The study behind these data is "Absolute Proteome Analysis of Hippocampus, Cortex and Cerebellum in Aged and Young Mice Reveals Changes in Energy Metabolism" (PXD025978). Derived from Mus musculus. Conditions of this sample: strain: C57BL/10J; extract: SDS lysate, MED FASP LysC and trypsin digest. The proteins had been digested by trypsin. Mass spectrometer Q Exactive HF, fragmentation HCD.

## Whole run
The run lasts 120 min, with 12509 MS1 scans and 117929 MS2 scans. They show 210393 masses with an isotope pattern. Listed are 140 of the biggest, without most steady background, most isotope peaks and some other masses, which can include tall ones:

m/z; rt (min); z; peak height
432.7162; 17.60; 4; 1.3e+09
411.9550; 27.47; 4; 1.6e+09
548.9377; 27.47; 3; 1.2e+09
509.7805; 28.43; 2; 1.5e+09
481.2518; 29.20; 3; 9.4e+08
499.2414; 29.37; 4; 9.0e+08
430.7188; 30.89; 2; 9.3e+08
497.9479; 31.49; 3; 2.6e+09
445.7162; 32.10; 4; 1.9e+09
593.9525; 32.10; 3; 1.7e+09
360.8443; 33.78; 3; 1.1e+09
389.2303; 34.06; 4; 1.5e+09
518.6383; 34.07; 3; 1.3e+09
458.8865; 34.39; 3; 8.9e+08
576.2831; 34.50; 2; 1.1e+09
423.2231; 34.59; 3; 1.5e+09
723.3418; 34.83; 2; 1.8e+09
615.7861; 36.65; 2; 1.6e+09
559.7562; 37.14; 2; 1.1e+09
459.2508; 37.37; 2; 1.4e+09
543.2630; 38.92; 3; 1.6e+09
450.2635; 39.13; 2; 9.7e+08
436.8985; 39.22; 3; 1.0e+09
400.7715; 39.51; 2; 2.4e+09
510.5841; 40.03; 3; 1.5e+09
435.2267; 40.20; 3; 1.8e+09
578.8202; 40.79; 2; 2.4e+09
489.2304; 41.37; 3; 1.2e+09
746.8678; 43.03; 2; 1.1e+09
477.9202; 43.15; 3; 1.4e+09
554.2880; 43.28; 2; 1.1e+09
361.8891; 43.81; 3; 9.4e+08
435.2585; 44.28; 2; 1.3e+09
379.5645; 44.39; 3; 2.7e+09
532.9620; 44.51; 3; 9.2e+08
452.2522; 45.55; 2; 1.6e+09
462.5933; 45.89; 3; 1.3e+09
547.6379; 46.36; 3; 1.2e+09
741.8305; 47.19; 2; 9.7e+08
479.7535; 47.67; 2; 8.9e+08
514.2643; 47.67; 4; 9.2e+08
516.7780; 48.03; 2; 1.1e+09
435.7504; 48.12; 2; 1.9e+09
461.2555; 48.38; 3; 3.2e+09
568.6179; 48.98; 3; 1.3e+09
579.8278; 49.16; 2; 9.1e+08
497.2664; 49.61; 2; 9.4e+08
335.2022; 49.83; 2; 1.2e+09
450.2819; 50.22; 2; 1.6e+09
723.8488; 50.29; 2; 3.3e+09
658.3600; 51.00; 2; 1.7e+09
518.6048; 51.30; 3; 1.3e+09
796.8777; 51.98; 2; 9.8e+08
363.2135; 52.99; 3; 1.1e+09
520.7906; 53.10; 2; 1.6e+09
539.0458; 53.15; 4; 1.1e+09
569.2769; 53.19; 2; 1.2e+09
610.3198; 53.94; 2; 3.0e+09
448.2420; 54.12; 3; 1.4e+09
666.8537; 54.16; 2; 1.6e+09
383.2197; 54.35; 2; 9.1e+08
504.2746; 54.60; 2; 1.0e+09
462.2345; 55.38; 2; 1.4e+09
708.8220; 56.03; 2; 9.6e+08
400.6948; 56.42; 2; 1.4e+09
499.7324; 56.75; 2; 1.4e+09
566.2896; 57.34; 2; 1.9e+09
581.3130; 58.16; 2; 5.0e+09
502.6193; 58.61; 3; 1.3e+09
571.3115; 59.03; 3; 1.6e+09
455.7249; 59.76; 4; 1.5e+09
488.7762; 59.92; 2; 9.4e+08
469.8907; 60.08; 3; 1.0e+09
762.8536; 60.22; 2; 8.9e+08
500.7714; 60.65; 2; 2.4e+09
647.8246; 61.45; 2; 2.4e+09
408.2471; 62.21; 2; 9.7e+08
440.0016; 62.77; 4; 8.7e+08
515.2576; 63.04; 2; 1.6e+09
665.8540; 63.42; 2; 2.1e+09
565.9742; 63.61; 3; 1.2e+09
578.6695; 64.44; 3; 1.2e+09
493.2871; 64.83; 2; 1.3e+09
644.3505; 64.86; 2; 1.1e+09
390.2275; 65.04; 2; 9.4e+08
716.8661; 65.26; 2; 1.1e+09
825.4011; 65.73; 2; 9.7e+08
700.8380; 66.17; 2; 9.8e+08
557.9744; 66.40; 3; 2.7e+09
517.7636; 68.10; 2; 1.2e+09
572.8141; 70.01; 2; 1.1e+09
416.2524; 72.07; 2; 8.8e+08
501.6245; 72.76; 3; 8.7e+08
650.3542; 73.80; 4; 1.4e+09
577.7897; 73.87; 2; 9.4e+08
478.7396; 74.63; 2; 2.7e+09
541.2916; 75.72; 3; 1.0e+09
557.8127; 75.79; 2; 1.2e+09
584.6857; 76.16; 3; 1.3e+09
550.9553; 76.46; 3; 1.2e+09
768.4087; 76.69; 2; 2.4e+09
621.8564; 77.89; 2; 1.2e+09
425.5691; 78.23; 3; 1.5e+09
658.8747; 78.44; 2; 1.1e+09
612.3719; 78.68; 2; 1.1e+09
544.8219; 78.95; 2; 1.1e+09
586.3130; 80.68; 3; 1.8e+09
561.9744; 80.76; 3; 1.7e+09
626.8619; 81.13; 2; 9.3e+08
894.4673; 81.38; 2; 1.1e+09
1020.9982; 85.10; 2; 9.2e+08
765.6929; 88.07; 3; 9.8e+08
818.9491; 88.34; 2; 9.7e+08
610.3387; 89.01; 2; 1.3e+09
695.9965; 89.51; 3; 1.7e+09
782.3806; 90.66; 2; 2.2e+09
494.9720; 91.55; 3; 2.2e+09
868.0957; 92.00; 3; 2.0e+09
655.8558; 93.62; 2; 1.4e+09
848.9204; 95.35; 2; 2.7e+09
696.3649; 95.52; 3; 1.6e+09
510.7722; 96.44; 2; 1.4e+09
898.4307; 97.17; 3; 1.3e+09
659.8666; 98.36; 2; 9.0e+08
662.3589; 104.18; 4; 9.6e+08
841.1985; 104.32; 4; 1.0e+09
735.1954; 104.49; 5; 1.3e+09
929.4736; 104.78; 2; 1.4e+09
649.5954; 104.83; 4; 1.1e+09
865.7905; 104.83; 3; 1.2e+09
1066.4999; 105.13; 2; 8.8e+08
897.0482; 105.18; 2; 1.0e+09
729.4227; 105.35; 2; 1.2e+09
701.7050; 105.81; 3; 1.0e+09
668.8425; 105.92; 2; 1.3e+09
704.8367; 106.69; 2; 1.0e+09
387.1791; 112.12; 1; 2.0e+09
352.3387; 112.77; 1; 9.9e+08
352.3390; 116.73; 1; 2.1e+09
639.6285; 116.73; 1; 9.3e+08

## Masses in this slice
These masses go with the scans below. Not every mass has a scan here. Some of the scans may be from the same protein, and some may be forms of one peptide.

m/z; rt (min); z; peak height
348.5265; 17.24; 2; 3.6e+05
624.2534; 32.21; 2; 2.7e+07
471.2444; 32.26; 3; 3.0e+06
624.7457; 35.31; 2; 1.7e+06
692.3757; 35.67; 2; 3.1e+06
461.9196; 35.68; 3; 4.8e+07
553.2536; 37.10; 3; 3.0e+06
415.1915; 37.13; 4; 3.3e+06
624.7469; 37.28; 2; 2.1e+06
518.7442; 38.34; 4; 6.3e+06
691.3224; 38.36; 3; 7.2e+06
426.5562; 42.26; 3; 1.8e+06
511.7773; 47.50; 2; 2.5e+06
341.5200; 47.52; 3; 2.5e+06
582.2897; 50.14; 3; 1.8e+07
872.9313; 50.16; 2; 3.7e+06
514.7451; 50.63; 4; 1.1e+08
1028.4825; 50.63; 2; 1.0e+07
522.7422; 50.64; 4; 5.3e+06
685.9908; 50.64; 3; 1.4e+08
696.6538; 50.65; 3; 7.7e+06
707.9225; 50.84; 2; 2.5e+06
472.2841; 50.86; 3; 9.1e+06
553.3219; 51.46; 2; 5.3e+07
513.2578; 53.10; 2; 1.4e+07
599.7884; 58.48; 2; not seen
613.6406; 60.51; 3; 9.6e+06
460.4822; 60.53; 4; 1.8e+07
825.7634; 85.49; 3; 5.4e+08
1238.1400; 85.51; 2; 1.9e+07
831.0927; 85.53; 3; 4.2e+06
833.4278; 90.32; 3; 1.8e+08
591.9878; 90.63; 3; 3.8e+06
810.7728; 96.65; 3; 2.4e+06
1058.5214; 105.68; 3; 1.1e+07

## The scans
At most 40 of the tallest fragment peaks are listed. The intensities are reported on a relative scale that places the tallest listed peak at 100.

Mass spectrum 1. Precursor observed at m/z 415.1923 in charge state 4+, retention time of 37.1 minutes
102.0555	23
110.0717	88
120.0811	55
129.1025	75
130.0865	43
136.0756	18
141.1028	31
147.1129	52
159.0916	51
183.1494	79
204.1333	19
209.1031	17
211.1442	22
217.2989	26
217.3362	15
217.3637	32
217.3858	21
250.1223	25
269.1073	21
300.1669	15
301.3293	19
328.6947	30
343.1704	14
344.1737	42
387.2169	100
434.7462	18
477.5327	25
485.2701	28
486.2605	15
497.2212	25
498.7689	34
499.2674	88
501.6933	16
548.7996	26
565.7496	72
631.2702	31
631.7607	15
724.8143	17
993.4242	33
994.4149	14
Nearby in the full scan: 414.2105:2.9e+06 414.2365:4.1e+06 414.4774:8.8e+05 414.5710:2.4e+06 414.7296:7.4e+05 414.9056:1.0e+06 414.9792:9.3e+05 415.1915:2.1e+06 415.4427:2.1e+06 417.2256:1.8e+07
Peak assignments:
mz,ion
110.0717,imm H
183.1494,a(2)
129.1025,y(1)-H2O
565.7496,y(9)++
147.1129,y(1)
159.0916,imm W
130.0865,y(1)-NH3
993.4242,y(8)
631.2702,y(10)++
497.2212,y(8)++
250.1223,y(2)
102.0555,imm E
211.1442,b(2)
Proposed peptides:
* PIWMHAEEREECK | confident, 99%
Protein: Kinesin light chain 1 (Klc1, O88447)

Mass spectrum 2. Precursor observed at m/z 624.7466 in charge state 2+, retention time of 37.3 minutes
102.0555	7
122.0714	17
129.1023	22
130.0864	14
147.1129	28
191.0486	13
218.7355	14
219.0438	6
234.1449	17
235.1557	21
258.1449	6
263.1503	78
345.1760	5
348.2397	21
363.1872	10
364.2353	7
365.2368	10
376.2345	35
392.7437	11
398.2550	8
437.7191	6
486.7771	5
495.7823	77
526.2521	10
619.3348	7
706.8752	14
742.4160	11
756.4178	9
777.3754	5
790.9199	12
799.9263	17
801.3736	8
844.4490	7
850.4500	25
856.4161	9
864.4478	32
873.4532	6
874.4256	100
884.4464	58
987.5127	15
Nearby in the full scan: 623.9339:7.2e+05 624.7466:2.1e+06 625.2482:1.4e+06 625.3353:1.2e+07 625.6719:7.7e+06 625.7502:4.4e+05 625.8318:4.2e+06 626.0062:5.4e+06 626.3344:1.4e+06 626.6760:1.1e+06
Peak assignments:
mz,ion
147.1129,y(1)
129.1023,y(1)-H2O
234.1449,y(2)
130.0864,y(1)-NH3
191.0486,a(2)
363.1872,y(3)
526.2521,y(4)
801.3736,y(6)
102.0555,imm E
219.0438,b(2)
345.1760,y(3)-H2O
Proposed peptides:
* N(deam)CNDFQYESK | probable, 90%
Protein: 14-3-3 protein eta (Ywhah, P68510)

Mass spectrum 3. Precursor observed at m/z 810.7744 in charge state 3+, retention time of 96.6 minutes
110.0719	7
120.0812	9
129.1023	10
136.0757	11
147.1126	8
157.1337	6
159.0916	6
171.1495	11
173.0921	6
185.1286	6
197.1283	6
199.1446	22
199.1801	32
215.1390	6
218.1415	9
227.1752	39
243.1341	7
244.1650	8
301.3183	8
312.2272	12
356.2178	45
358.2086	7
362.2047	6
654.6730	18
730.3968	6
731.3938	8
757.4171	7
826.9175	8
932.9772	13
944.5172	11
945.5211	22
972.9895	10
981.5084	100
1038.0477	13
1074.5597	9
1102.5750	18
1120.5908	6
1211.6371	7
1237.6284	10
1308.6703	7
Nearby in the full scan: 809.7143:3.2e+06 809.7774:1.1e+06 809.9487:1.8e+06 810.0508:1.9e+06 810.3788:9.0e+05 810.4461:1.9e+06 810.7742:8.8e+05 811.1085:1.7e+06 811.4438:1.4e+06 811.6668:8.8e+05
Peak assignments:
mz,ion
981.5084,y(18)++
356.2178,b(3)
227.1752,b(2)
199.1801,a(2)
1102.5750,y(20)++
1038.0477,y(19)++
932.9772,y(17)++
136.0757,imm Y
972.9895,y(18)-NH3++
129.1023,y(1)-H2O
120.0812,imm F
147.1126,y(1)
244.1650,y(2)
757.4171,y(8)
358.2086,y(4)
243.1341,internal-LE
185.1286,internal-LA
157.1337,internal-LA-CO
1120.5908,y(11)
215.1390,internal-LE-CO
Proposed peptides:
* LLEIPPQTRFDYTVTNLAGGPK | probable, 90%
Protein: Lysophosphatidic acid phosphatase type 6 (Acp6, Q8BP40)

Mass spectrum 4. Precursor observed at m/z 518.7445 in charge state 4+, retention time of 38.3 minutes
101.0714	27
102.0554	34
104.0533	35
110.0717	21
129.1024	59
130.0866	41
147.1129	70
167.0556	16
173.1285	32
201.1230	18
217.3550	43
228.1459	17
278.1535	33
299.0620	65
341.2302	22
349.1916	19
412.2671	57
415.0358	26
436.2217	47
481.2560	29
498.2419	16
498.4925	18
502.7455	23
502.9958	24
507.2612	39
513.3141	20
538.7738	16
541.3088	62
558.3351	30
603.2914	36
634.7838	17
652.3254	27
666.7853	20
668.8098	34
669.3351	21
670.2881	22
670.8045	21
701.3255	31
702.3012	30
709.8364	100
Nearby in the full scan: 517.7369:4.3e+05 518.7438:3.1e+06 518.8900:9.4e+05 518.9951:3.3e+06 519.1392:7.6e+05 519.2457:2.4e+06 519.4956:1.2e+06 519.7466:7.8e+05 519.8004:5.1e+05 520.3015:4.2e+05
Peak assignments:
mz,ion
709.8364,b(12)++
147.1129,y(1)
541.3088,b(5)
129.1024,y(1)-H2O
412.2671,b(4)
436.2217,y(4)
130.0866,y(1)-NH3
507.2612,y(5)
104.0533,imm M
102.0554,imm E
278.1535,y(2)
701.3255,b(12)-NH3++
702.3012,y(12)++
652.3254,b(11)++
101.0714,imm Q
502.9958,precursor-CH4SO++++ M+1
502.7455,precursor-CH4SO++++
341.2302,b(3)
513.3141,a(5)
666.7853,y(11)++
349.1916,y(3)
228.1459,b(2)
634.7838,y(11)-CH4SO++
Proposed peptides:
* ARLAEQAERYDDM(ox)ASAMK | confident, 99%
Protein: 14-3-3 protein eta (Ywhah, P68510)

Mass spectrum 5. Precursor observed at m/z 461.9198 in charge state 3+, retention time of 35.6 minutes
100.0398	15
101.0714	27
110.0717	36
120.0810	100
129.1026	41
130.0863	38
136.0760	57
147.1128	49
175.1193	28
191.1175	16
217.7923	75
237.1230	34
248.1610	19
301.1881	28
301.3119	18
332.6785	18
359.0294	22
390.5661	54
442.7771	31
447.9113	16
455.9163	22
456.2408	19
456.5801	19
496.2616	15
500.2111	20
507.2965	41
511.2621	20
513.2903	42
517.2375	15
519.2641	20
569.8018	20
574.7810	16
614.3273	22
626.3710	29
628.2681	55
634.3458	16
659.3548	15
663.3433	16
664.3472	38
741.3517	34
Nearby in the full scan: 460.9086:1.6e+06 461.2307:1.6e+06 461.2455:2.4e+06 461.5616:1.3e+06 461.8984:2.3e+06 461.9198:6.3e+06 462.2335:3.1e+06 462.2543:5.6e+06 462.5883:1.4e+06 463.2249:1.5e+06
Peak assignments:
mz,ion
628.2681,b(5)
390.5661,y(9)+++
513.2903,y(4)-NH3
507.2965,y(8)++
741.3517,b(6)
442.7771,y(7)++
626.3710,y(5)-NH3
175.1193,y(1)
101.0714,imm Q
455.9163,precursor-H2O+++
569.8018,b(9)++
500.2111,b(4)
456.2408,precursor-NH3+++
634.3458,y(10)-NH3++
100.0398,b(1)
Proposed peptides:
* (ac)-GDREQLLQRAR | confident, 99%
Protein: 14-3-3 protein eta (Ywhah, P68510)

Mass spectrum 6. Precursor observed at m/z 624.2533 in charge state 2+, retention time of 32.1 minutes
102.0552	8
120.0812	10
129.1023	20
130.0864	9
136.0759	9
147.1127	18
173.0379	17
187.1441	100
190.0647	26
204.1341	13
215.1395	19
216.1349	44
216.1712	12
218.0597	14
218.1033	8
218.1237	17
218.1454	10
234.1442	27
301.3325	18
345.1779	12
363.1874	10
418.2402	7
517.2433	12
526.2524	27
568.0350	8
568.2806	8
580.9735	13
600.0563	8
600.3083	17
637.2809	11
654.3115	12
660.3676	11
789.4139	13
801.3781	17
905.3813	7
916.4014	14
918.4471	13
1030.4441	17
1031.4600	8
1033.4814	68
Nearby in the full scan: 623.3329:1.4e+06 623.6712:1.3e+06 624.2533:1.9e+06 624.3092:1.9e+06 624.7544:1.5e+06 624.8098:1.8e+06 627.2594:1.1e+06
Against scan 2, the neutral mass is about 0.99 Da lighter. Recurring here: scan 2's y(1), y(2), y(3), y(4) and y(6). Moved by the same mass: scan 2's b(2) to 218.0597.
Peak assignments:
mz,ion
216.1349,y(2)-H2O
526.2524,y(4)
234.1442,y(2)
190.0647,a(2)
129.1023,y(1)-H2O
147.1127,y(1)
801.3781,y(6)
1030.4441,y(8)
916.4014,y(7)
218.0597,b(2)
654.3115,y(5)
345.1779,y(3)-H2O
637.2809,y(5)-NH3
363.1874,y(3)
120.0812,imm F
136.0759,imm Y
130.0864,y(1)-NH3
102.0552,imm E
Proposed peptides:
* NCNDFQYESK | confident, 99%
Protein: 14-3-3 protein eta (Ywhah, P68510)

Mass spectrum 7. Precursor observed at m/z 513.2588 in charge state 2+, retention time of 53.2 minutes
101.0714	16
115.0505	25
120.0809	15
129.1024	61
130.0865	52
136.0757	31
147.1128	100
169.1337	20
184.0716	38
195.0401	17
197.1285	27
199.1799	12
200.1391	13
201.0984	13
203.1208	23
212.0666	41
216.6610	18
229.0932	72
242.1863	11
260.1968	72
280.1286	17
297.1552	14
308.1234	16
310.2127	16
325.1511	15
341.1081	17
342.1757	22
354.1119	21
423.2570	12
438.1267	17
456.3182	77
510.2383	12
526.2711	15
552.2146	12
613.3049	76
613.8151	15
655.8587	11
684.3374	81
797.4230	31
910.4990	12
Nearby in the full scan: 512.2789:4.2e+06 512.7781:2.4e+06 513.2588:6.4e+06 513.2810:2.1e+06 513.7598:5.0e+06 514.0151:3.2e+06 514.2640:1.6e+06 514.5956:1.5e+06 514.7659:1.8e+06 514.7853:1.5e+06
Peak assignments:
mz,ion
147.1128,y(1)
684.3374,y(6)
613.3049,y(5)
260.1968,y(2)
229.0932,b(2)
129.1024,y(1)-H2O
130.0865,y(1)-NH3
212.0666,b(2)-NH3
136.0757,imm Y
797.4230,y(7)
342.1757,b(3)
354.1119,internal-SCY
325.1511,b(3)-NH3
526.2711,y(4)
201.0984,a(2)
423.2570,y(3)
242.1863,y(2)-H2O
Proposed peptides:
* NNLASCYLK | confident, 99%
Protein: Kinesin light chain 1 (Klc1, O88447) (or a close relative)

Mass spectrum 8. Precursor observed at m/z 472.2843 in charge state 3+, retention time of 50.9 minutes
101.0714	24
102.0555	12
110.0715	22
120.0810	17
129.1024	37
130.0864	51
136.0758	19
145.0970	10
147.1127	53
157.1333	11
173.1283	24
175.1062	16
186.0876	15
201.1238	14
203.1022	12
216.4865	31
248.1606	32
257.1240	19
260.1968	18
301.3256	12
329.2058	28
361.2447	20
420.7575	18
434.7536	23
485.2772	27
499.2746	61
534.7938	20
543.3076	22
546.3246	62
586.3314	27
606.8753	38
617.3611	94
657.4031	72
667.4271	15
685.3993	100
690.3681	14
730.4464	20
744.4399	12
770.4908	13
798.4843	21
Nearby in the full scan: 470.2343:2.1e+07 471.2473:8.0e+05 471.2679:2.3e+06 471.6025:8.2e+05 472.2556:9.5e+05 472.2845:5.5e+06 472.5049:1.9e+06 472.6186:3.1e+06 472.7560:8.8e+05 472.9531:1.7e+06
Peak assignments:
mz,ion
685.3993,b(7)
617.3611,y(6)
657.4031,y(13)++
546.3246,y(5)
147.1127,y(1)
130.0864,y(1)-NH3
606.8753,y(12)++
129.1024,y(1)-H2O
248.1606,y(2)
586.3314,b(6)
101.0714,imm Q
798.4843,b(8)
730.4464,y(7)
361.2447,y(3)
257.1240,internal-AGQ
175.1062,a(2)
186.0876,internal-GQ
770.4908,a(8)
203.1022,b(2)
Proposed peptides:
* TTLRGGVLAGQLTK | confident, 99%
Protein: Lysophosphatidic acid phosphatase type 6 (Acp6, Q8BP40)

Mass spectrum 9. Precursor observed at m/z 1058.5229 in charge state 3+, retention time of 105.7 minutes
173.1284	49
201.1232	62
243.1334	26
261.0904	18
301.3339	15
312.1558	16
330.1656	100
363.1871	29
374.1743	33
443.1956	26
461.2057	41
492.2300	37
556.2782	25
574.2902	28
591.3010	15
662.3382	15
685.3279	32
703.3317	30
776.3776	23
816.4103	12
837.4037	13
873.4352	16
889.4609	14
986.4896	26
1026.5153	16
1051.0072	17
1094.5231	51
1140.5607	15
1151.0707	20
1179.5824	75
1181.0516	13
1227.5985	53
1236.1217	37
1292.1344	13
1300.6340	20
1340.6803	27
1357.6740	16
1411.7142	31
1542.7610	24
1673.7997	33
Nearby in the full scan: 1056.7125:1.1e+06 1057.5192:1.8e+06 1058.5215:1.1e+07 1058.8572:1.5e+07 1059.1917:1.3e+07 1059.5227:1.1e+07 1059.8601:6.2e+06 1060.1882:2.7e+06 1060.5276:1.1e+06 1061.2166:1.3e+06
Peak assignments:
mz,ion
330.1656,b(3)
1179.5824,y(22)++
201.1232,b(2)
1227.5985,y(11)
1094.5231,y(20)++
173.1284,a(2)
461.2057,b(4)
1236.1217,y(23)++
492.2300,y(4)
374.1743,internal-LEM
1673.7997,y(15)
685.3279,b(6)-H2O
1411.7142,y(13)
703.3317,b(6)
363.1871,y(3)
574.2902,b(5)
1340.6803,y(12)
986.4896,y(18)++
443.1956,b(4)-H2O
243.1334,internal-LE
556.2782,b(5)-H2O
1542.7610,y(14)
776.3776,y(7)
1151.0707,y(21)++
1300.6340,y(24)++
261.0904,internal-EM
1051.0072,y(19)++
1026.5153,y(9)
312.1558,b(3)-H2O
873.4352,b(8)
591.3010,y(5)
1140.5607,y(10)
662.3382,y(6)
889.4609,y(8)
1292.1344,b(24)++
837.4037,y(15)++
816.4103,b(7)
Proposed peptides:
* SLEMLELGLSEAQVMMALSNHLNAVESEK | confident, 99%
Protein: Kinesin light chain 1 (Klc1, O88447)

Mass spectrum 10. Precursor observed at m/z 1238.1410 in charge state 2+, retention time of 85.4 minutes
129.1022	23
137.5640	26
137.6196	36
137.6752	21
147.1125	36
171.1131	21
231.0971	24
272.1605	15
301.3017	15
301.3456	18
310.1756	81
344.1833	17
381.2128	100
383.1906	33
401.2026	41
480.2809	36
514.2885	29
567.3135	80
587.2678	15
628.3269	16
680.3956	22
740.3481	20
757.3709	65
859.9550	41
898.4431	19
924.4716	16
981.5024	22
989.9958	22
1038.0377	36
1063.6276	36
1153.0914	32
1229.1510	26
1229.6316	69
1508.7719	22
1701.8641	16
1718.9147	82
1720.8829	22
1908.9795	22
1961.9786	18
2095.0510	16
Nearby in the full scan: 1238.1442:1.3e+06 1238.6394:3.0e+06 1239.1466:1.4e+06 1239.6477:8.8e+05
Peak assignments:
mz,ion
381.2128,y(3)
1718.9147,y(15)
310.1756,y(2)
567.3135,y(5)
1229.6316,precursor-NH3++
757.3709,b(7)
401.2026,b(4)
859.9550,y(15)++
1063.6276,y(9)
147.1125,y(1)
1038.0377,y(18)++
480.2809,y(4)
383.1906,b(4)-H2O
1153.0914,y(20)++
514.2885,b(5)
1229.1510,precursor-H2O++
231.0971,internal-TE
129.1022,y(1)-H2O
989.9958,b(18)-NH3++
680.3956,y(6)
1508.7719,y(13)
981.5024,y(17)++
1908.9795,b(17)
171.1131,b(2)
740.3481,b(7)-NH3
898.4431,b(16)++
1961.9786,y(17)
344.1833,internal-TEL
2095.0510,b(19)
1701.8641,y(15)-NH3
628.3269,b(6)
924.4716,y(16)++
272.1605,b(3)
Proposed peptides:
* AVTELNEPLSNEDRNLLSVAYK | confident, 99%
Protein: 14-3-3 protein eta (Ywhah, P68510)

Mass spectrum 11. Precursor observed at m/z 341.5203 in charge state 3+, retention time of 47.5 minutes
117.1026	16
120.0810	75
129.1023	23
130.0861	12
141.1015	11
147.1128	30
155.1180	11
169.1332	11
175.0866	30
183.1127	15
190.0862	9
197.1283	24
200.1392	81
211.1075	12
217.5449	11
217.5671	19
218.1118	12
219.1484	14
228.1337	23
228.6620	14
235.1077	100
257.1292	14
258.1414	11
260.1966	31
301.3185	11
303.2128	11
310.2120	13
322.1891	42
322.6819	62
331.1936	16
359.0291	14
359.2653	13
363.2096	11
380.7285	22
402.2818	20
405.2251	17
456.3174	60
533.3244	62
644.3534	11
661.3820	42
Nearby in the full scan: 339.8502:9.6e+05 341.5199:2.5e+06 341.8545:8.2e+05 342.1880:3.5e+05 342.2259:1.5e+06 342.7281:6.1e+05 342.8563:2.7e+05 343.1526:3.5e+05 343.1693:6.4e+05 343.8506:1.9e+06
Peak assignments:
mz,ion
235.1077,a(2)
200.1392,internal-VQ-CO
120.0810,imm F
322.6819,y(5)-NH3++
533.3244,y(4)
661.3820,y(5)
147.1128,y(1)
228.1337,internal-VQ
129.1023,y(1)-H2O
380.7285,y(6)++
402.2818,y(3)
331.1936,y(5)++
130.0861,y(1)-NH3
644.3534,y(5)-NH3
303.2128,y(2)
Proposed peptides:
* DFVQMVRK | confident, 99%
Protein: Ubiquitin-associated and SH3 domain-containing protein B (Ubash3b, Q8BGG7)

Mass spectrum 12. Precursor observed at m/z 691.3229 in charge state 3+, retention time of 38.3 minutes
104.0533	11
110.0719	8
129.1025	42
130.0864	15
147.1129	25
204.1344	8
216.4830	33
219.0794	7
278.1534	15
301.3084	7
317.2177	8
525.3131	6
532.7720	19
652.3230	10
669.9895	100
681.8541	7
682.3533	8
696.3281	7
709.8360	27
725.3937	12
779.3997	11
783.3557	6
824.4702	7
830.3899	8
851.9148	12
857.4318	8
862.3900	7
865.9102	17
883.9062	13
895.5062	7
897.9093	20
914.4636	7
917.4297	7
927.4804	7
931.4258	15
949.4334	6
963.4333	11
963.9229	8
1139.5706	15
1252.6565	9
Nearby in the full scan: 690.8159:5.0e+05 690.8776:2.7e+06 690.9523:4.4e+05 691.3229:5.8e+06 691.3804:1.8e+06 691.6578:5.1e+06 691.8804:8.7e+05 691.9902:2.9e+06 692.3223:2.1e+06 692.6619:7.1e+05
The same neutral mass as scan 4, in a different charge state and at about the same time. Recurring here: scan 4's b(11)++, b(12)++, y(1) and y(2).
Peak assignments:
mz,ion
669.9895,precursor-CH4SO+++
129.1025,y(1)-H2O
709.8360,b(12)++
147.1129,y(1)
897.9093,b(16)++
130.0864,y(1)-NH3
278.1534,y(2)
963.4333,b(17)++
104.0533,imm M
652.3230,b(11)++
862.3900,b(15)++
783.3557,b(13)++
Proposed peptides:
* ARLAEQAERYDDM(ox)ASAMK | probable, 90%
Protein: 14-3-3 protein eta (Ywhah, P68510)
Probable second peptide in the scan: KLDEAVAEAHLGK, charge 2, m/z 690.88; its peaks: y(2) 204.1344, y(3) 317.2177, y(5) 525.3131, y(7) 725.3937, y(9) 895.5062, b(9) 927.4804, y(11) 1139.5706, y(12) 1252.6565

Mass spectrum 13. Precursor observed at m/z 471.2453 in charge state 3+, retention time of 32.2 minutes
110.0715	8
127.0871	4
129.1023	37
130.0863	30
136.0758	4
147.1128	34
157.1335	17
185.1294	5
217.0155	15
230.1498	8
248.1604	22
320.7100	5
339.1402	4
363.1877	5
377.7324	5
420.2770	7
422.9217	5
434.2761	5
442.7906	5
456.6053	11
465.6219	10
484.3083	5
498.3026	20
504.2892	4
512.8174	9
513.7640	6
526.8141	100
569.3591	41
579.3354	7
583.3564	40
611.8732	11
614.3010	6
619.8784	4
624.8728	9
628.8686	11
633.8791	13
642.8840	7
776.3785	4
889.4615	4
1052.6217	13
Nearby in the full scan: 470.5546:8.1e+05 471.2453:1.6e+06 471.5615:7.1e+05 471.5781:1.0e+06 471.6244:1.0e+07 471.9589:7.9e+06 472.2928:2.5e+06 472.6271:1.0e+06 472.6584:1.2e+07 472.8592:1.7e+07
Relative to scan 9, this peptide measures about 1761.83 Da lighter. The peaks in common include scan 9's y(3), y(7) and y(8).
Peak assignments:
mz,ion
129.1023,y(1)-H2O
147.1128,y(1)
130.0863,y(1)-NH3
157.1335,a(2)
110.0715,imm H
614.3010,y(11)++
513.7640,y(9)++
363.1877,y(3)
185.1294,b(2)
889.4615,y(8)
339.1402,internal-SNH
776.3785,y(7)
Proposed peptides:
* ALSNHLNAVESEK | confident, 99%
Protein: Kinesin light chain 1 (Klc1, O88447)

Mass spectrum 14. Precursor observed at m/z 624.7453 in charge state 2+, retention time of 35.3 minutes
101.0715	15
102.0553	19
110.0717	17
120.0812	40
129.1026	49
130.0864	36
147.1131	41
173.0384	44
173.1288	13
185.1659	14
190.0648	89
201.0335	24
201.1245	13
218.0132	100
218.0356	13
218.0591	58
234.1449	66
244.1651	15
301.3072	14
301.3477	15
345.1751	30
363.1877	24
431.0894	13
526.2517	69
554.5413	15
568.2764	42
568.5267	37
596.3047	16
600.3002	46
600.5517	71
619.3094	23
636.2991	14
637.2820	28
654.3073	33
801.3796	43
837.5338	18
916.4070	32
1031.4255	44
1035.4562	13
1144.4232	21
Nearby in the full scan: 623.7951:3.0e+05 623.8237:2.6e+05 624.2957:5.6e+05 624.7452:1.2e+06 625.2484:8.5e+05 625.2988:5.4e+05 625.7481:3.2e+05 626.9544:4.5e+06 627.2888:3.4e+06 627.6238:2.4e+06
Same precursor as scan 2, but 2 min earlier. A modification may sit on another residue here, which would move the fragments between the two sites. Shared peaks include that scan's y(1), y(2), y(3), y(4) and y(6).
Peak assignments:
mz,ion
190.0648,a(2)
526.2517,y(4)
234.1449,y(2)
218.0591,b(2)
129.1026,y(1)-H2O
1031.4255,y(8)
801.3796,y(6)
147.1131,y(1)
120.0812,imm F
130.0864,y(1)-NH3
654.3073,y(5)
916.4070,y(7)
345.1751,y(3)-H2O
637.2820,y(5)-NH3
201.0335,b(2)-NH3
363.1877,y(3)
102.0553,imm E
101.0715,imm Q
636.2991,y(5)-H2O
431.0894,b(4)-NH3
Proposed peptides:
* NCN(deam)DFQYESK | confident, 99%
Protein: 14-3-3 protein eta (Ywhah, P68510)

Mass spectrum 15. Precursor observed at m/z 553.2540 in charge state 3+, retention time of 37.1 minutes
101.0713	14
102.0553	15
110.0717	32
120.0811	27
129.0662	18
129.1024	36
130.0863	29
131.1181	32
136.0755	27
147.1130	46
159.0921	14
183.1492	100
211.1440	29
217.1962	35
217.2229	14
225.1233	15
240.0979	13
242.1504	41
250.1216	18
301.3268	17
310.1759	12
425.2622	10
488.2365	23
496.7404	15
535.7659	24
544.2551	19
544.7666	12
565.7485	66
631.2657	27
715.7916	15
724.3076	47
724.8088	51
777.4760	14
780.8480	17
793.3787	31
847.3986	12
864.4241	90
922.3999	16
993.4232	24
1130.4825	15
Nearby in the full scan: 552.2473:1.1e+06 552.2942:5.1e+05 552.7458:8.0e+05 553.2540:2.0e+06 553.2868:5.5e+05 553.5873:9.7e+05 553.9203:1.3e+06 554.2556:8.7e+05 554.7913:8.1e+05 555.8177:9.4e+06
Same neutral mass as scan 1, in a different charge state and at about the same time. Shared peaks include that scan's b(2), y(1), y(2), y(8), y(9)++ and y(10)++.
Peak assignments:
mz,ion
183.1492,a(2)
565.7485,y(9)++
724.8088,y(11)++ M+1
724.3076,y(11)++
147.1130,y(1)
129.1024,y(1)-H2O
110.0717,imm H
211.1440,b(2)
130.0863,y(1)-NH3
631.2657,y(10)++
993.4232,y(8)
250.1216,y(2)
780.8480,y(12)++
922.3999,y(7)
715.7916,y(11)-NH3++
1130.4825,y(9)
102.0553,imm E
159.0921,imm W
847.3986,b(7)-H2O
Proposed peptides:
* PIWMHAEEREECK | confident, 99%
Protein: Kinesin light chain 1 (Klc1, O88447)

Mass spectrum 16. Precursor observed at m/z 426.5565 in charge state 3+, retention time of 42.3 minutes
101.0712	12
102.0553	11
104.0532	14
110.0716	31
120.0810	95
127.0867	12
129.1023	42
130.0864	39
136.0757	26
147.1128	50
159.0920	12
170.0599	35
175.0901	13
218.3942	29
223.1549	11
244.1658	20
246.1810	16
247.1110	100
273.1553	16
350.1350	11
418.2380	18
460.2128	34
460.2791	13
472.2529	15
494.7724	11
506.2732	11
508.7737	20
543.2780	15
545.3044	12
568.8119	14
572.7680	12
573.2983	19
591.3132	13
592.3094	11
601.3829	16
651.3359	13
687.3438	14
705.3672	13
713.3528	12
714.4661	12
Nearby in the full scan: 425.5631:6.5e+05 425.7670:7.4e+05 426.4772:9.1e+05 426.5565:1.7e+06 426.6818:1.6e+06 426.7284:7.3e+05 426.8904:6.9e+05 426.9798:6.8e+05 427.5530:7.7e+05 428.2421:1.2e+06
Peak assignments:
mz,ion
147.1128,y(1)
129.1023,y(1)-H2O
130.0864,y(1)-NH3
460.2128,b(4)
573.2983,b(5)
246.1810,y(2)
687.3438,b(6)
104.0532,imm M
460.2791,y(4)
705.3672,y(6)
591.3132,y(5)
545.3044,a(5)
102.0553,imm E
Proposed peptides:
* SRESLNMDVVK | confident, 99%
Protein: Kinesin light chain 1 (Klc1, O88447)

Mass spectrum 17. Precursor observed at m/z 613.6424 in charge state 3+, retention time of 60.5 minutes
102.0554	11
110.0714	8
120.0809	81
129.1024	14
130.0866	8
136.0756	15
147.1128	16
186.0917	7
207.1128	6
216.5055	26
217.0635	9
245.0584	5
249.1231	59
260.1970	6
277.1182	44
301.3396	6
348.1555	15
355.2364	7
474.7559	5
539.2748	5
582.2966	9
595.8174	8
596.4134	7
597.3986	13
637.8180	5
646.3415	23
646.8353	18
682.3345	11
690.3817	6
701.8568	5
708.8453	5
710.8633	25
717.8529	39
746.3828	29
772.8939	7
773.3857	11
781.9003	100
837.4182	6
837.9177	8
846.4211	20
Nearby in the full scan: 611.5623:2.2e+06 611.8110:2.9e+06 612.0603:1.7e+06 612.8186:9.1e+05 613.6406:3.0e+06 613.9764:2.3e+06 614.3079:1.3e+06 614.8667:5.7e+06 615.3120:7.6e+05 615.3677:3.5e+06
Peak assignments:
mz,ion
781.9003,y(14)++
120.0809,imm F
249.1231,a(2)
277.1182,b(2)
746.3828,y(13)++
710.8633,y(12)++
646.3415,y(11)++
846.4211,y(15)++
147.1128,y(1)
348.1555,b(3)
129.1024,y(1)-H2O
773.3857,y(14)-NH3++
102.0554,imm E
837.9177,y(15)-H2O++ M+1
595.8174,y(10)++
130.0866,y(1)-NH3
772.8939,y(14)-H2O++
837.4182,y(15)-H2O++
539.2748,y(9)++
701.8568,y(12)-H2O++
474.7559,y(8)++
Proposed peptides:
* FEAAETLEEAAMRSRK | confident, 99%
Protein: Kinesin light chain 1 (Klc1, O88447)

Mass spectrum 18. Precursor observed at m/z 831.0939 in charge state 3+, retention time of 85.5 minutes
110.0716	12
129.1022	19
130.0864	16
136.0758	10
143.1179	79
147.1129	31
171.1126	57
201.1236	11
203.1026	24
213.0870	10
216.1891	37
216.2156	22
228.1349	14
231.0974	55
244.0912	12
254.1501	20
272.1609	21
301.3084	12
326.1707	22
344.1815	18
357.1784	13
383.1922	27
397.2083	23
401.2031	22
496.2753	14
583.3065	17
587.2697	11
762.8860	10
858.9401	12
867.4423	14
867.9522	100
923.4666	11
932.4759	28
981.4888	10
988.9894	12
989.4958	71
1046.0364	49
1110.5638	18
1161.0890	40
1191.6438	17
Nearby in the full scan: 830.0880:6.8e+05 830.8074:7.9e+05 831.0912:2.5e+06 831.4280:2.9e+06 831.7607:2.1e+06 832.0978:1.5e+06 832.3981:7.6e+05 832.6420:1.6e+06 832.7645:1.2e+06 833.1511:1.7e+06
Peak assignments: none
Proposed peptides: none found

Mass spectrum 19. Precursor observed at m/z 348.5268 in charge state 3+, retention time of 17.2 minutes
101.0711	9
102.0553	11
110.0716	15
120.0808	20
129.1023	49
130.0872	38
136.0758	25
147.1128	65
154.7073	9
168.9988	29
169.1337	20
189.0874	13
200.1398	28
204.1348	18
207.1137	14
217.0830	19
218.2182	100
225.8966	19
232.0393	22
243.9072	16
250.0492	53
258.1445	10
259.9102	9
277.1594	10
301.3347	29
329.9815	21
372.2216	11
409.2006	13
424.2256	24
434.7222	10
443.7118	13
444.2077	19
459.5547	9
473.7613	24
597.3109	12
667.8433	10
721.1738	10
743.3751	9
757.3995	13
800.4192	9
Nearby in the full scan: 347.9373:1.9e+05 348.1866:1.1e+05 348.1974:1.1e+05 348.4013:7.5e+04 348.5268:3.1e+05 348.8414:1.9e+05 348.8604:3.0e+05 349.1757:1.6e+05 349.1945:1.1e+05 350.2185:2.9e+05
Peak assignments: none
Proposed peptides: unassigned

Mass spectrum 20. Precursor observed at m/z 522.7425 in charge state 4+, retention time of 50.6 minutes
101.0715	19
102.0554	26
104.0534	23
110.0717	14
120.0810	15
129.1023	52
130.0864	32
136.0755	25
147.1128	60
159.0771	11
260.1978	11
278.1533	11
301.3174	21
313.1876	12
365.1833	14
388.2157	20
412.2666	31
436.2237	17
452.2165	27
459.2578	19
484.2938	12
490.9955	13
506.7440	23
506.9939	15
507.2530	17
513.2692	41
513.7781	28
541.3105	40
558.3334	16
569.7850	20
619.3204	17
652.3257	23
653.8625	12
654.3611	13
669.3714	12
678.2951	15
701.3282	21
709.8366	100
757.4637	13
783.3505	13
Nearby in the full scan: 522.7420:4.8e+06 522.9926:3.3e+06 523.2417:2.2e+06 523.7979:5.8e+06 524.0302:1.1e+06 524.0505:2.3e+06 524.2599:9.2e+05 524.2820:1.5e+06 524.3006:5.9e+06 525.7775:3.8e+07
Against scan 4, this peptide measures about 15.99 Da heavier. The peaks in common include scan 4's b(4), b(5), b(11)++, b(12)++ and y(1). Shifted by that mass: scan 4's y(3) to 365.1833, y(4) to 452.2165.
Peak assignments:
mz,ion
709.8366,b(12)++
147.1128,y(1)
129.1023,y(1)-H2O
513.2692,b(9)++
541.3105,b(5)
130.0864,y(1)-NH3
412.2666,b(4)
452.2165,y(4)
102.0554,imm E
136.0755,imm Y
652.3257,b(11)++
506.7440,precursor-CH4SO++++
104.0534,imm M
701.3282,b(12)-NH3++
459.2578,y(5)-CH4SO
101.0715,imm Q
506.9939,precursor-CH4SO++++ M+1
365.1833,y(3)
783.3505,b(13)++
669.3714,b(6)
159.0771,internal-AS
Proposed peptides:
* ARLAEQAERYDDM(ox)ASAM(ox)K | confident, 99%
Protein: 14-3-3 protein eta (Ywhah, P68510)

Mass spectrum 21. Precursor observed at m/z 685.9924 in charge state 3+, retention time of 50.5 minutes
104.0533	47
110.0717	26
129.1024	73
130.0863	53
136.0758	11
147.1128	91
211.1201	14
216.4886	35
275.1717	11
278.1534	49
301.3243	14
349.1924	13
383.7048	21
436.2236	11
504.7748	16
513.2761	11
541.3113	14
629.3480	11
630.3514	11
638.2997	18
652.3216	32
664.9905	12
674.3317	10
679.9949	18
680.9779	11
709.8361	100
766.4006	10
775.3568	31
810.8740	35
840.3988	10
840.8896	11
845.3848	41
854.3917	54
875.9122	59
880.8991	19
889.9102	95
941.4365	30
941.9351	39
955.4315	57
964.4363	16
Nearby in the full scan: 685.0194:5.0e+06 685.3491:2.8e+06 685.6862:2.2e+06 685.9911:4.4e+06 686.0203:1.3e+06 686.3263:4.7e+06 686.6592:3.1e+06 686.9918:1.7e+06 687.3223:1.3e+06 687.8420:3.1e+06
Relative to scan 12, this peptide measures about 15.99 Da lighter. Recurring here: scan 12's b(11)++, b(12)++, y(1) and y(2). Shifted by that mass, divided by the ion's charge: that scan's b(13)++ to 775.3568, b(15)++ to 854.3917, b(16)++ to 889.9102, b(17)++ to 955.4315.
Peak assignments:
mz,ion
709.8361,b(12)++
889.9102,b(16)++
147.1128,y(1)
129.1024,y(1)-H2O
955.4315,b(17)++
854.3917,b(15)++
130.0863,y(1)-NH3
278.1534,y(2)
104.0533,imm M
845.3848,b(15)-H2O++
810.8740,b(14)++
652.3216,b(11)++
775.3568,b(13)++
880.8991,b(16)-H2O++
638.2997,y(6)
211.1201,b(2)-NH3
541.3113,b(5)
349.1924,y(3)
136.0758,imm Y
513.2761,b(9)++
436.2236,y(4)
Proposed peptides:
* ARLAEQAERYDDMASAMK | confident, 99%
Protein: 14-3-3 protein eta (Ywhah, P68510)

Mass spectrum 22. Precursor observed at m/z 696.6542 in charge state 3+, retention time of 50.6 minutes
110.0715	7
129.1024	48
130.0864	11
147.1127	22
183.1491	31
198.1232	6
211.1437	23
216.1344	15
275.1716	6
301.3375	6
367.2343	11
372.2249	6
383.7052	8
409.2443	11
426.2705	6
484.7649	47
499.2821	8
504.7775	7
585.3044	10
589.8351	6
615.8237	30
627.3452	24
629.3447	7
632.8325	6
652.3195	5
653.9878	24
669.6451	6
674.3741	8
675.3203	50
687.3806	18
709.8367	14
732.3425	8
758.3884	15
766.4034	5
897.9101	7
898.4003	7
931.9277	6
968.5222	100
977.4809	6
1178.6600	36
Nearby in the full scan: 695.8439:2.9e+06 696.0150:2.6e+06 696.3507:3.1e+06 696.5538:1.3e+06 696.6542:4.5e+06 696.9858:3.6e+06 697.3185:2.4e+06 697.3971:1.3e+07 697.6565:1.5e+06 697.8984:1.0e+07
Same neutral mass as scan 20, in a different charge state and at about the same time. The peaks in common include that scan's b(11)++, b(12)++ and y(1).
Peak assignments:
mz,ion
675.3203,precursor-CH4SO+++
129.1024,y(1)-H2O
147.1127,y(1)
709.8367,b(12)++
130.0864,y(1)-NH3
897.9101,b(16)++
198.1232,b(4)-NH3++
652.3195,b(11)++
Proposed peptides:
* ARLAEQAERYDDM(ox)ASAM(ox)K | possible, 60%
* something unlisted | possible, 40%
Protein: 14-3-3 protein eta (Ywhah, P68510), if the peptide is right
Probable second peptide in the scan: SKPIPIMPASPQK, charge 2, m/z 697.40; its peaks: b(2) 216.1344, y(2) 275.1716, y(3) 372.2249, b(4) 426.2705, y(6) 627.3452, y(7) 758.3884, y(9) 968.5222, y(11) 1178.6600

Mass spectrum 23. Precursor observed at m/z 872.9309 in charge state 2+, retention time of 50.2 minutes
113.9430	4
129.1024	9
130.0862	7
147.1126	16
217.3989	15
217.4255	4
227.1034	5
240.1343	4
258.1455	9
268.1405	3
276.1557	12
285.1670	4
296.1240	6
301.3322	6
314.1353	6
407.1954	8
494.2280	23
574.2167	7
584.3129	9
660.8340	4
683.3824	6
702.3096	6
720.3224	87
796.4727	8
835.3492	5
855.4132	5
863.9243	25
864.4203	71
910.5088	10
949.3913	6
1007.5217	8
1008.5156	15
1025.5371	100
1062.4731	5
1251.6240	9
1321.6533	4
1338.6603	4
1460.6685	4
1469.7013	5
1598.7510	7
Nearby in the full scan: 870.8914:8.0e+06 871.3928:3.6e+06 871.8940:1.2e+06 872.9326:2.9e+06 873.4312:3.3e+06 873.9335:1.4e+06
Peak assignments:
mz,ion
1025.5371,b(9)
720.3224,y(6)
864.4203,precursor-NH3++
863.9243,precursor-H2O++
494.2280,y(4)
147.1126,y(1)
1008.5156,b(9)-NH3
276.1557,y(2)
910.5088,b(8)
258.1455,y(2)-H2O
584.3129,b(5)
129.1024,y(1)-H2O
1251.6240,b(11)
407.1954,y(3)
796.4727,b(7)
1007.5217,b(9)-H2O
1598.7510,b(14)
130.0862,y(1)-NH3
574.2167,internal-PESME
683.3824,b(6)
296.1240,internal-PES-H2O
949.3913,y(8)
702.3096,y(6)-H2O
314.1353,internal-PES
1469.7013,b(13)
835.3492,y(7)
1062.4731,y(9)
227.1034,internal-PE
660.8340,b(12)-H2O++
285.1670,b(2)
1338.6603,b(12)
268.1405,b(2)-NH3
Proposed peptides:
* QRVAEVLNDPESMEK | confident, 99%
Protein: Kinesin light chain 1 (Klc1, O88447)

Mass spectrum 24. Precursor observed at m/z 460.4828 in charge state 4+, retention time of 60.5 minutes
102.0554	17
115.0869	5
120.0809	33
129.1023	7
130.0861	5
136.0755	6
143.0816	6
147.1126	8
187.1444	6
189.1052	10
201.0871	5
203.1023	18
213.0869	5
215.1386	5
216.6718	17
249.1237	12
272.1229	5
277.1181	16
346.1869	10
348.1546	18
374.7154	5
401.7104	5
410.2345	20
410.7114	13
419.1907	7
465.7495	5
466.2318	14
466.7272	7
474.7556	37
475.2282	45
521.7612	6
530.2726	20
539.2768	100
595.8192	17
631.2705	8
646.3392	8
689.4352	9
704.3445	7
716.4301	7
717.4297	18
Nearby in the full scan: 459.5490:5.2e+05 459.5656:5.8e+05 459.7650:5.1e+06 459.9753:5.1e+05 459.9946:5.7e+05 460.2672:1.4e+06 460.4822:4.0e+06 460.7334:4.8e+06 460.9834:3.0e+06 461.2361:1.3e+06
Same neutral mass as scan 17, at another charge and at about the same time. Shared peaks include scan 17's b(2), b(3), y(1), y(8)++, y(9)++, y(10)++ and y(11)++.
Peak assignments:
mz,ion
539.2768,y(9)++
474.7556,y(8)++
120.0809,imm F
410.2345,y(7)++
530.2726,y(9)-H2O++
348.1546,b(3)
102.0554,imm E
595.8192,y(10)++
277.1181,b(2)
249.1237,a(2)
631.2705,b(6)-H2O
147.1126,y(1)
646.3392,y(11)++
129.1023,y(1)-H2O
419.1907,b(4)
187.1444,internal-TL-CO
143.0816,internal-AA
201.0871,internal-EA
374.7154,y(6)++
130.0861,y(1)-NH3
215.1386,internal-TL
115.0869,internal-AA-CO
272.1229,internal-EAA
465.7495,y(8)-H2O++
Proposed peptides:
* FEAAETLEEAAMRSRK | confident, 99%
Protein: Kinesin light chain 1 (Klc1, O88447)

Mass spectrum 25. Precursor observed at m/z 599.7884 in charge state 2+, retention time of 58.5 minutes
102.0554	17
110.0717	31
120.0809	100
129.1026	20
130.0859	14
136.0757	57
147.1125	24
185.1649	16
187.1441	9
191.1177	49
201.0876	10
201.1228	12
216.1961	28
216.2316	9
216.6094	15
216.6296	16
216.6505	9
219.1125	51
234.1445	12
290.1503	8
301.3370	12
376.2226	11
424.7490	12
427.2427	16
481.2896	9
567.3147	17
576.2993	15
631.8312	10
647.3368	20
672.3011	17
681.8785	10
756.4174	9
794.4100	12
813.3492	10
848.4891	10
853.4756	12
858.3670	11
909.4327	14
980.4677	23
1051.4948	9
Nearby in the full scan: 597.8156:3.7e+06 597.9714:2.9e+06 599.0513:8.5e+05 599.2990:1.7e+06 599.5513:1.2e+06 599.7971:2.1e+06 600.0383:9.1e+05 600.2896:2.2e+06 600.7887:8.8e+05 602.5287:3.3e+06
Peak assignments:
mz,ion
120.0809,imm F
219.1125,b(2)
191.1177,a(2)
147.1125,y(1)
980.4677,y(10)
129.1026,y(1)-H2O
647.3368,y(7)
102.0554,imm E
576.2993,y(6)
909.4327,y(9)
130.0859,y(1)-NH3
794.4100,y(8)
234.1445,y(2)
376.2226,y(4)
201.0876,internal-AE
1051.4948,y(11)
290.1503,b(3)
Proposed peptides:
* FAADFAAEAASK | confident, 99%
Protein: Ubiquitin-associated and SH3 domain-containing protein B (Ubash3b, Q8BGG7)

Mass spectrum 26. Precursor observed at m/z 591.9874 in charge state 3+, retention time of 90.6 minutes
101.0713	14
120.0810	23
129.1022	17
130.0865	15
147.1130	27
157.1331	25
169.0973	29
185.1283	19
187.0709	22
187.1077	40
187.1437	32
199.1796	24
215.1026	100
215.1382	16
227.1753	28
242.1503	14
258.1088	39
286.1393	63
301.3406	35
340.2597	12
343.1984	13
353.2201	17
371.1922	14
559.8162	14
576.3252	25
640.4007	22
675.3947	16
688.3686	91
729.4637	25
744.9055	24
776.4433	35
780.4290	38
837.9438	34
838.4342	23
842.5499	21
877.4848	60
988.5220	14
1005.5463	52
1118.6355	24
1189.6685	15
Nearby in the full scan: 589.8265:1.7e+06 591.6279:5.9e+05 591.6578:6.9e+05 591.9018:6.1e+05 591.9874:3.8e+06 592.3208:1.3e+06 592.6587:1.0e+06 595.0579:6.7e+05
Peak assignments:
mz,ion
215.1026,b(2)
688.3686,y(12)++
286.1393,b(3)
877.4848,y(7)
1005.5463,y(8)
187.1077,a(2)
258.1088,internal-GEA
780.4290,y(14)++
776.4433,y(6)
837.9438,y(15)++
147.1130,y(1)
576.3252,y(4)
157.1331,internal-AL-CO
744.9055,y(13)++
1118.6355,y(9)
187.0709,internal-DA
185.1283,internal-AL
129.1022,y(1)-H2O
675.3947,y(5)
1189.6685,y(10)
130.0865,y(1)-NH3
101.0713,imm Q
242.1503,internal-LQ
371.1922,internal-ALGE
559.8162,y(9)++
988.5220,y(8)-NH3
343.1984,internal-LQT
Proposed peptides:
* VDALGEALQTTVSRWK | confident, 99%
Protein: Ubiquitin-associated and SH3 domain-containing protein B (Ubash3b, Q8BGG7)

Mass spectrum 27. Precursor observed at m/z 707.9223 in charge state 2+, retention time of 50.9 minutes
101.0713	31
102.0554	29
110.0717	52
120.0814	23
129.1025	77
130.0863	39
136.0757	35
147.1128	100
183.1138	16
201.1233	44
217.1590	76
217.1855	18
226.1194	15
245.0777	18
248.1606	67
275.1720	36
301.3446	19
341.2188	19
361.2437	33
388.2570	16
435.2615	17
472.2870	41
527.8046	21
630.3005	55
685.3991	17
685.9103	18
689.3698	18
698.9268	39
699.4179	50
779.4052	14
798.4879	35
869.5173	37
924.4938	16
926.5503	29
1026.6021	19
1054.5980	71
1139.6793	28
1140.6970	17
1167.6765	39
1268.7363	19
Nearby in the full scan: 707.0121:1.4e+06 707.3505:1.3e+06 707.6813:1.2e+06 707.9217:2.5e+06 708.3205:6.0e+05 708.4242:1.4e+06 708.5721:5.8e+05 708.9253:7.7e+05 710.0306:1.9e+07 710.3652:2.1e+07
The same neutral mass as scan 8, at another charge and at about the same time. Recurring here: that scan's b(7), b(8), y(1), y(2) and y(3).
Peak assignments:
mz,ion
147.1128,y(1)
129.1025,y(1)-H2O
1054.5980,b(11)
248.1606,y(2)
699.4179,precursor-NH3++
472.2870,b(4)
698.9268,precursor-H2O++
1167.6765,b(12)
130.0863,y(1)-NH3
869.5173,b(9)
798.4879,b(8)
361.2437,y(3)
101.0713,imm Q
926.5503,b(10)
527.8046,b(11)++
341.2188,internal-GVLA
1026.6021,a(11)
1268.7363,b(13)
435.2615,b(9)++
685.3991,b(7)
Proposed peptides:
* TTLRGGVLAGQLTK | confident, 99%
Protein: Lysophosphatidic acid phosphatase type 6 (Acp6, Q8BP40)

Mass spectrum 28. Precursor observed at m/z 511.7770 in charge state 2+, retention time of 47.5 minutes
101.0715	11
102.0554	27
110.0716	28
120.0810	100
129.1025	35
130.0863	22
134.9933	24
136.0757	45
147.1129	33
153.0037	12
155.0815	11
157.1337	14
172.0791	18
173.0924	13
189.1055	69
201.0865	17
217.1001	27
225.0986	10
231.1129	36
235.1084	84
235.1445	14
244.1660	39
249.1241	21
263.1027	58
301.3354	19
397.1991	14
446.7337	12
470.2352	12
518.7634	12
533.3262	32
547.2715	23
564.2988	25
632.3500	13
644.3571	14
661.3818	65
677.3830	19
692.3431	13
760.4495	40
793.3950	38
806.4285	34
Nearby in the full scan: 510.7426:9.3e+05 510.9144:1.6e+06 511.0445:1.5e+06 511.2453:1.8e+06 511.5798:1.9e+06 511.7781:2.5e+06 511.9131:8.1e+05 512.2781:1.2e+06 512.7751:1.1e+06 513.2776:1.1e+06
The same neutral mass as scan 11, in a different charge state and at about the same time. Shared peaks include scan 11's y(1), y(4) and y(5).
Peak assignments:
mz,ion
120.0810,imm F
235.1084,a(2)
661.3818,y(5)
263.1027,b(2)
760.4495,y(6)
129.1025,y(1)-H2O
147.1129,y(1)
533.3262,y(4)
130.0863,y(1)-NH3
644.3571,y(5)-NH3
101.0715,imm Q
Proposed peptides:
* DFVQMVRK | confident, 99%
Protein: Ubiquitin-associated and SH3 domain-containing protein B (Ubash3b, Q8BGG7)

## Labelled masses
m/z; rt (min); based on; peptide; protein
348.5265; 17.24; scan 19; no label; -
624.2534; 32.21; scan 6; NCNDFQYESK; Ywhah
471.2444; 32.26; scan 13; ALSNHLNAVESEK; Klc1
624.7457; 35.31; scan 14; NCN(deam)DFQYESK; Ywhah
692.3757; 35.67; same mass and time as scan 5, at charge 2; (ac)-GDREQLLQRAR; Ywhah
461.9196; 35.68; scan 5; (ac)-GDREQLLQRAR; Ywhah
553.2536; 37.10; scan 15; PIWMHAEEREECK; Klc1
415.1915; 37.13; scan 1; PIWMHAEEREECK; Klc1
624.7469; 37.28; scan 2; N(deam)CNDFQYESK; Ywhah
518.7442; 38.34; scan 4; ARLAEQAERYDDM(ox)ASAMK; Ywhah
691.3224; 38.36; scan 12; ARLAEQAERYDDM(ox)ASAMK; Ywhah
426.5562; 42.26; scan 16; SRESLNMDVVK; Klc1
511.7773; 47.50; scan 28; DFVQMVRK; Ubash3b
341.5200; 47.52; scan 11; DFVQMVRK; Ubash3b
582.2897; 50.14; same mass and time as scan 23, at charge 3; QRVAEVLNDPESMEK; Klc1
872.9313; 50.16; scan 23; QRVAEVLNDPESMEK; Klc1
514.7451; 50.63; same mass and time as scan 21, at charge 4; ARLAEQAERYDDMASAMK; Ywhah
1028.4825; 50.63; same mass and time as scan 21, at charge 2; ARLAEQAERYDDMASAMK; Ywhah
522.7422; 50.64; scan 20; ARLAEQAERYDDM(ox)ASAM(ox)K; Ywhah
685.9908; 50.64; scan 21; ARLAEQAERYDDMASAMK; Ywhah
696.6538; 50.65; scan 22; ARLAEQAERYDDM(ox)ASAM(ox)K (uncertain); Ywhah, if the peptide is right
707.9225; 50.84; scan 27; TTLRGGVLAGQLTK; Acp6
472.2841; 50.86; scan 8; TTLRGGVLAGQLTK; Acp6
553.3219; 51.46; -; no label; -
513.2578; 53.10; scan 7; NNLASCYLK; Klc1 (or a close relative)
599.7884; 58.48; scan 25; FAADFAAEAASK; Ubash3b
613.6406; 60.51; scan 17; FEAAETLEEAAMRSRK; Klc1
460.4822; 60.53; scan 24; FEAAETLEEAAMRSRK; Klc1
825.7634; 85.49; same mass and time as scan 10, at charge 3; AVTELNEPLSNEDRNLLSVAYK; Ywhah
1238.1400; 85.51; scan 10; AVTELNEPLSNEDRNLLSVAYK; Ywhah
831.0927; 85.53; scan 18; no label; -
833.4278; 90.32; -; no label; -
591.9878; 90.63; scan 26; VDALGEALQTTVSRWK; Ubash3b
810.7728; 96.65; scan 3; LLEIPPQTRFDYTVTNLAGGPK; Acp6
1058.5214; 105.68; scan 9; SLEMLELGLSEAQVMMALSNHLNAVESEK; Klc1

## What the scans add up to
- Scans 1, 7, 9, 13, 15, 16, 17, 23 and 24: 7 peptides of Kinesin light chain 1 (Klc1, O88447). These scans cover residues 75-103, 384-392, 424-436, 479-494, 503-517 and 520-530 of its 541 residues. 1 of the peptides could also come from a close relative.
- Scans 2, 4, 5, 6, 10, 12, 14, 20 and 21: 4 peptides of 14-3-3 protein eta (Ywhah, P68510). These scans cover residues 2-50 and 111-120 of its 246 residues. Scan 22 may belong here too.
- Scans 3, 8 and 27: 2 peptides of Lysophosphatidic acid phosphatase type 6 (Acp6, Q8BP40). These scans cover residues 73-94 and 106-119 of its 418 residues.
- Scans 11, 25, 26 and 28: 3 peptides of Ubiquitin-associated and SH3 domain-containing protein B (Ubash3b, Q8BGG7). These scans cover residues 129-144, 177-188 and 586-593 of its 638 residues.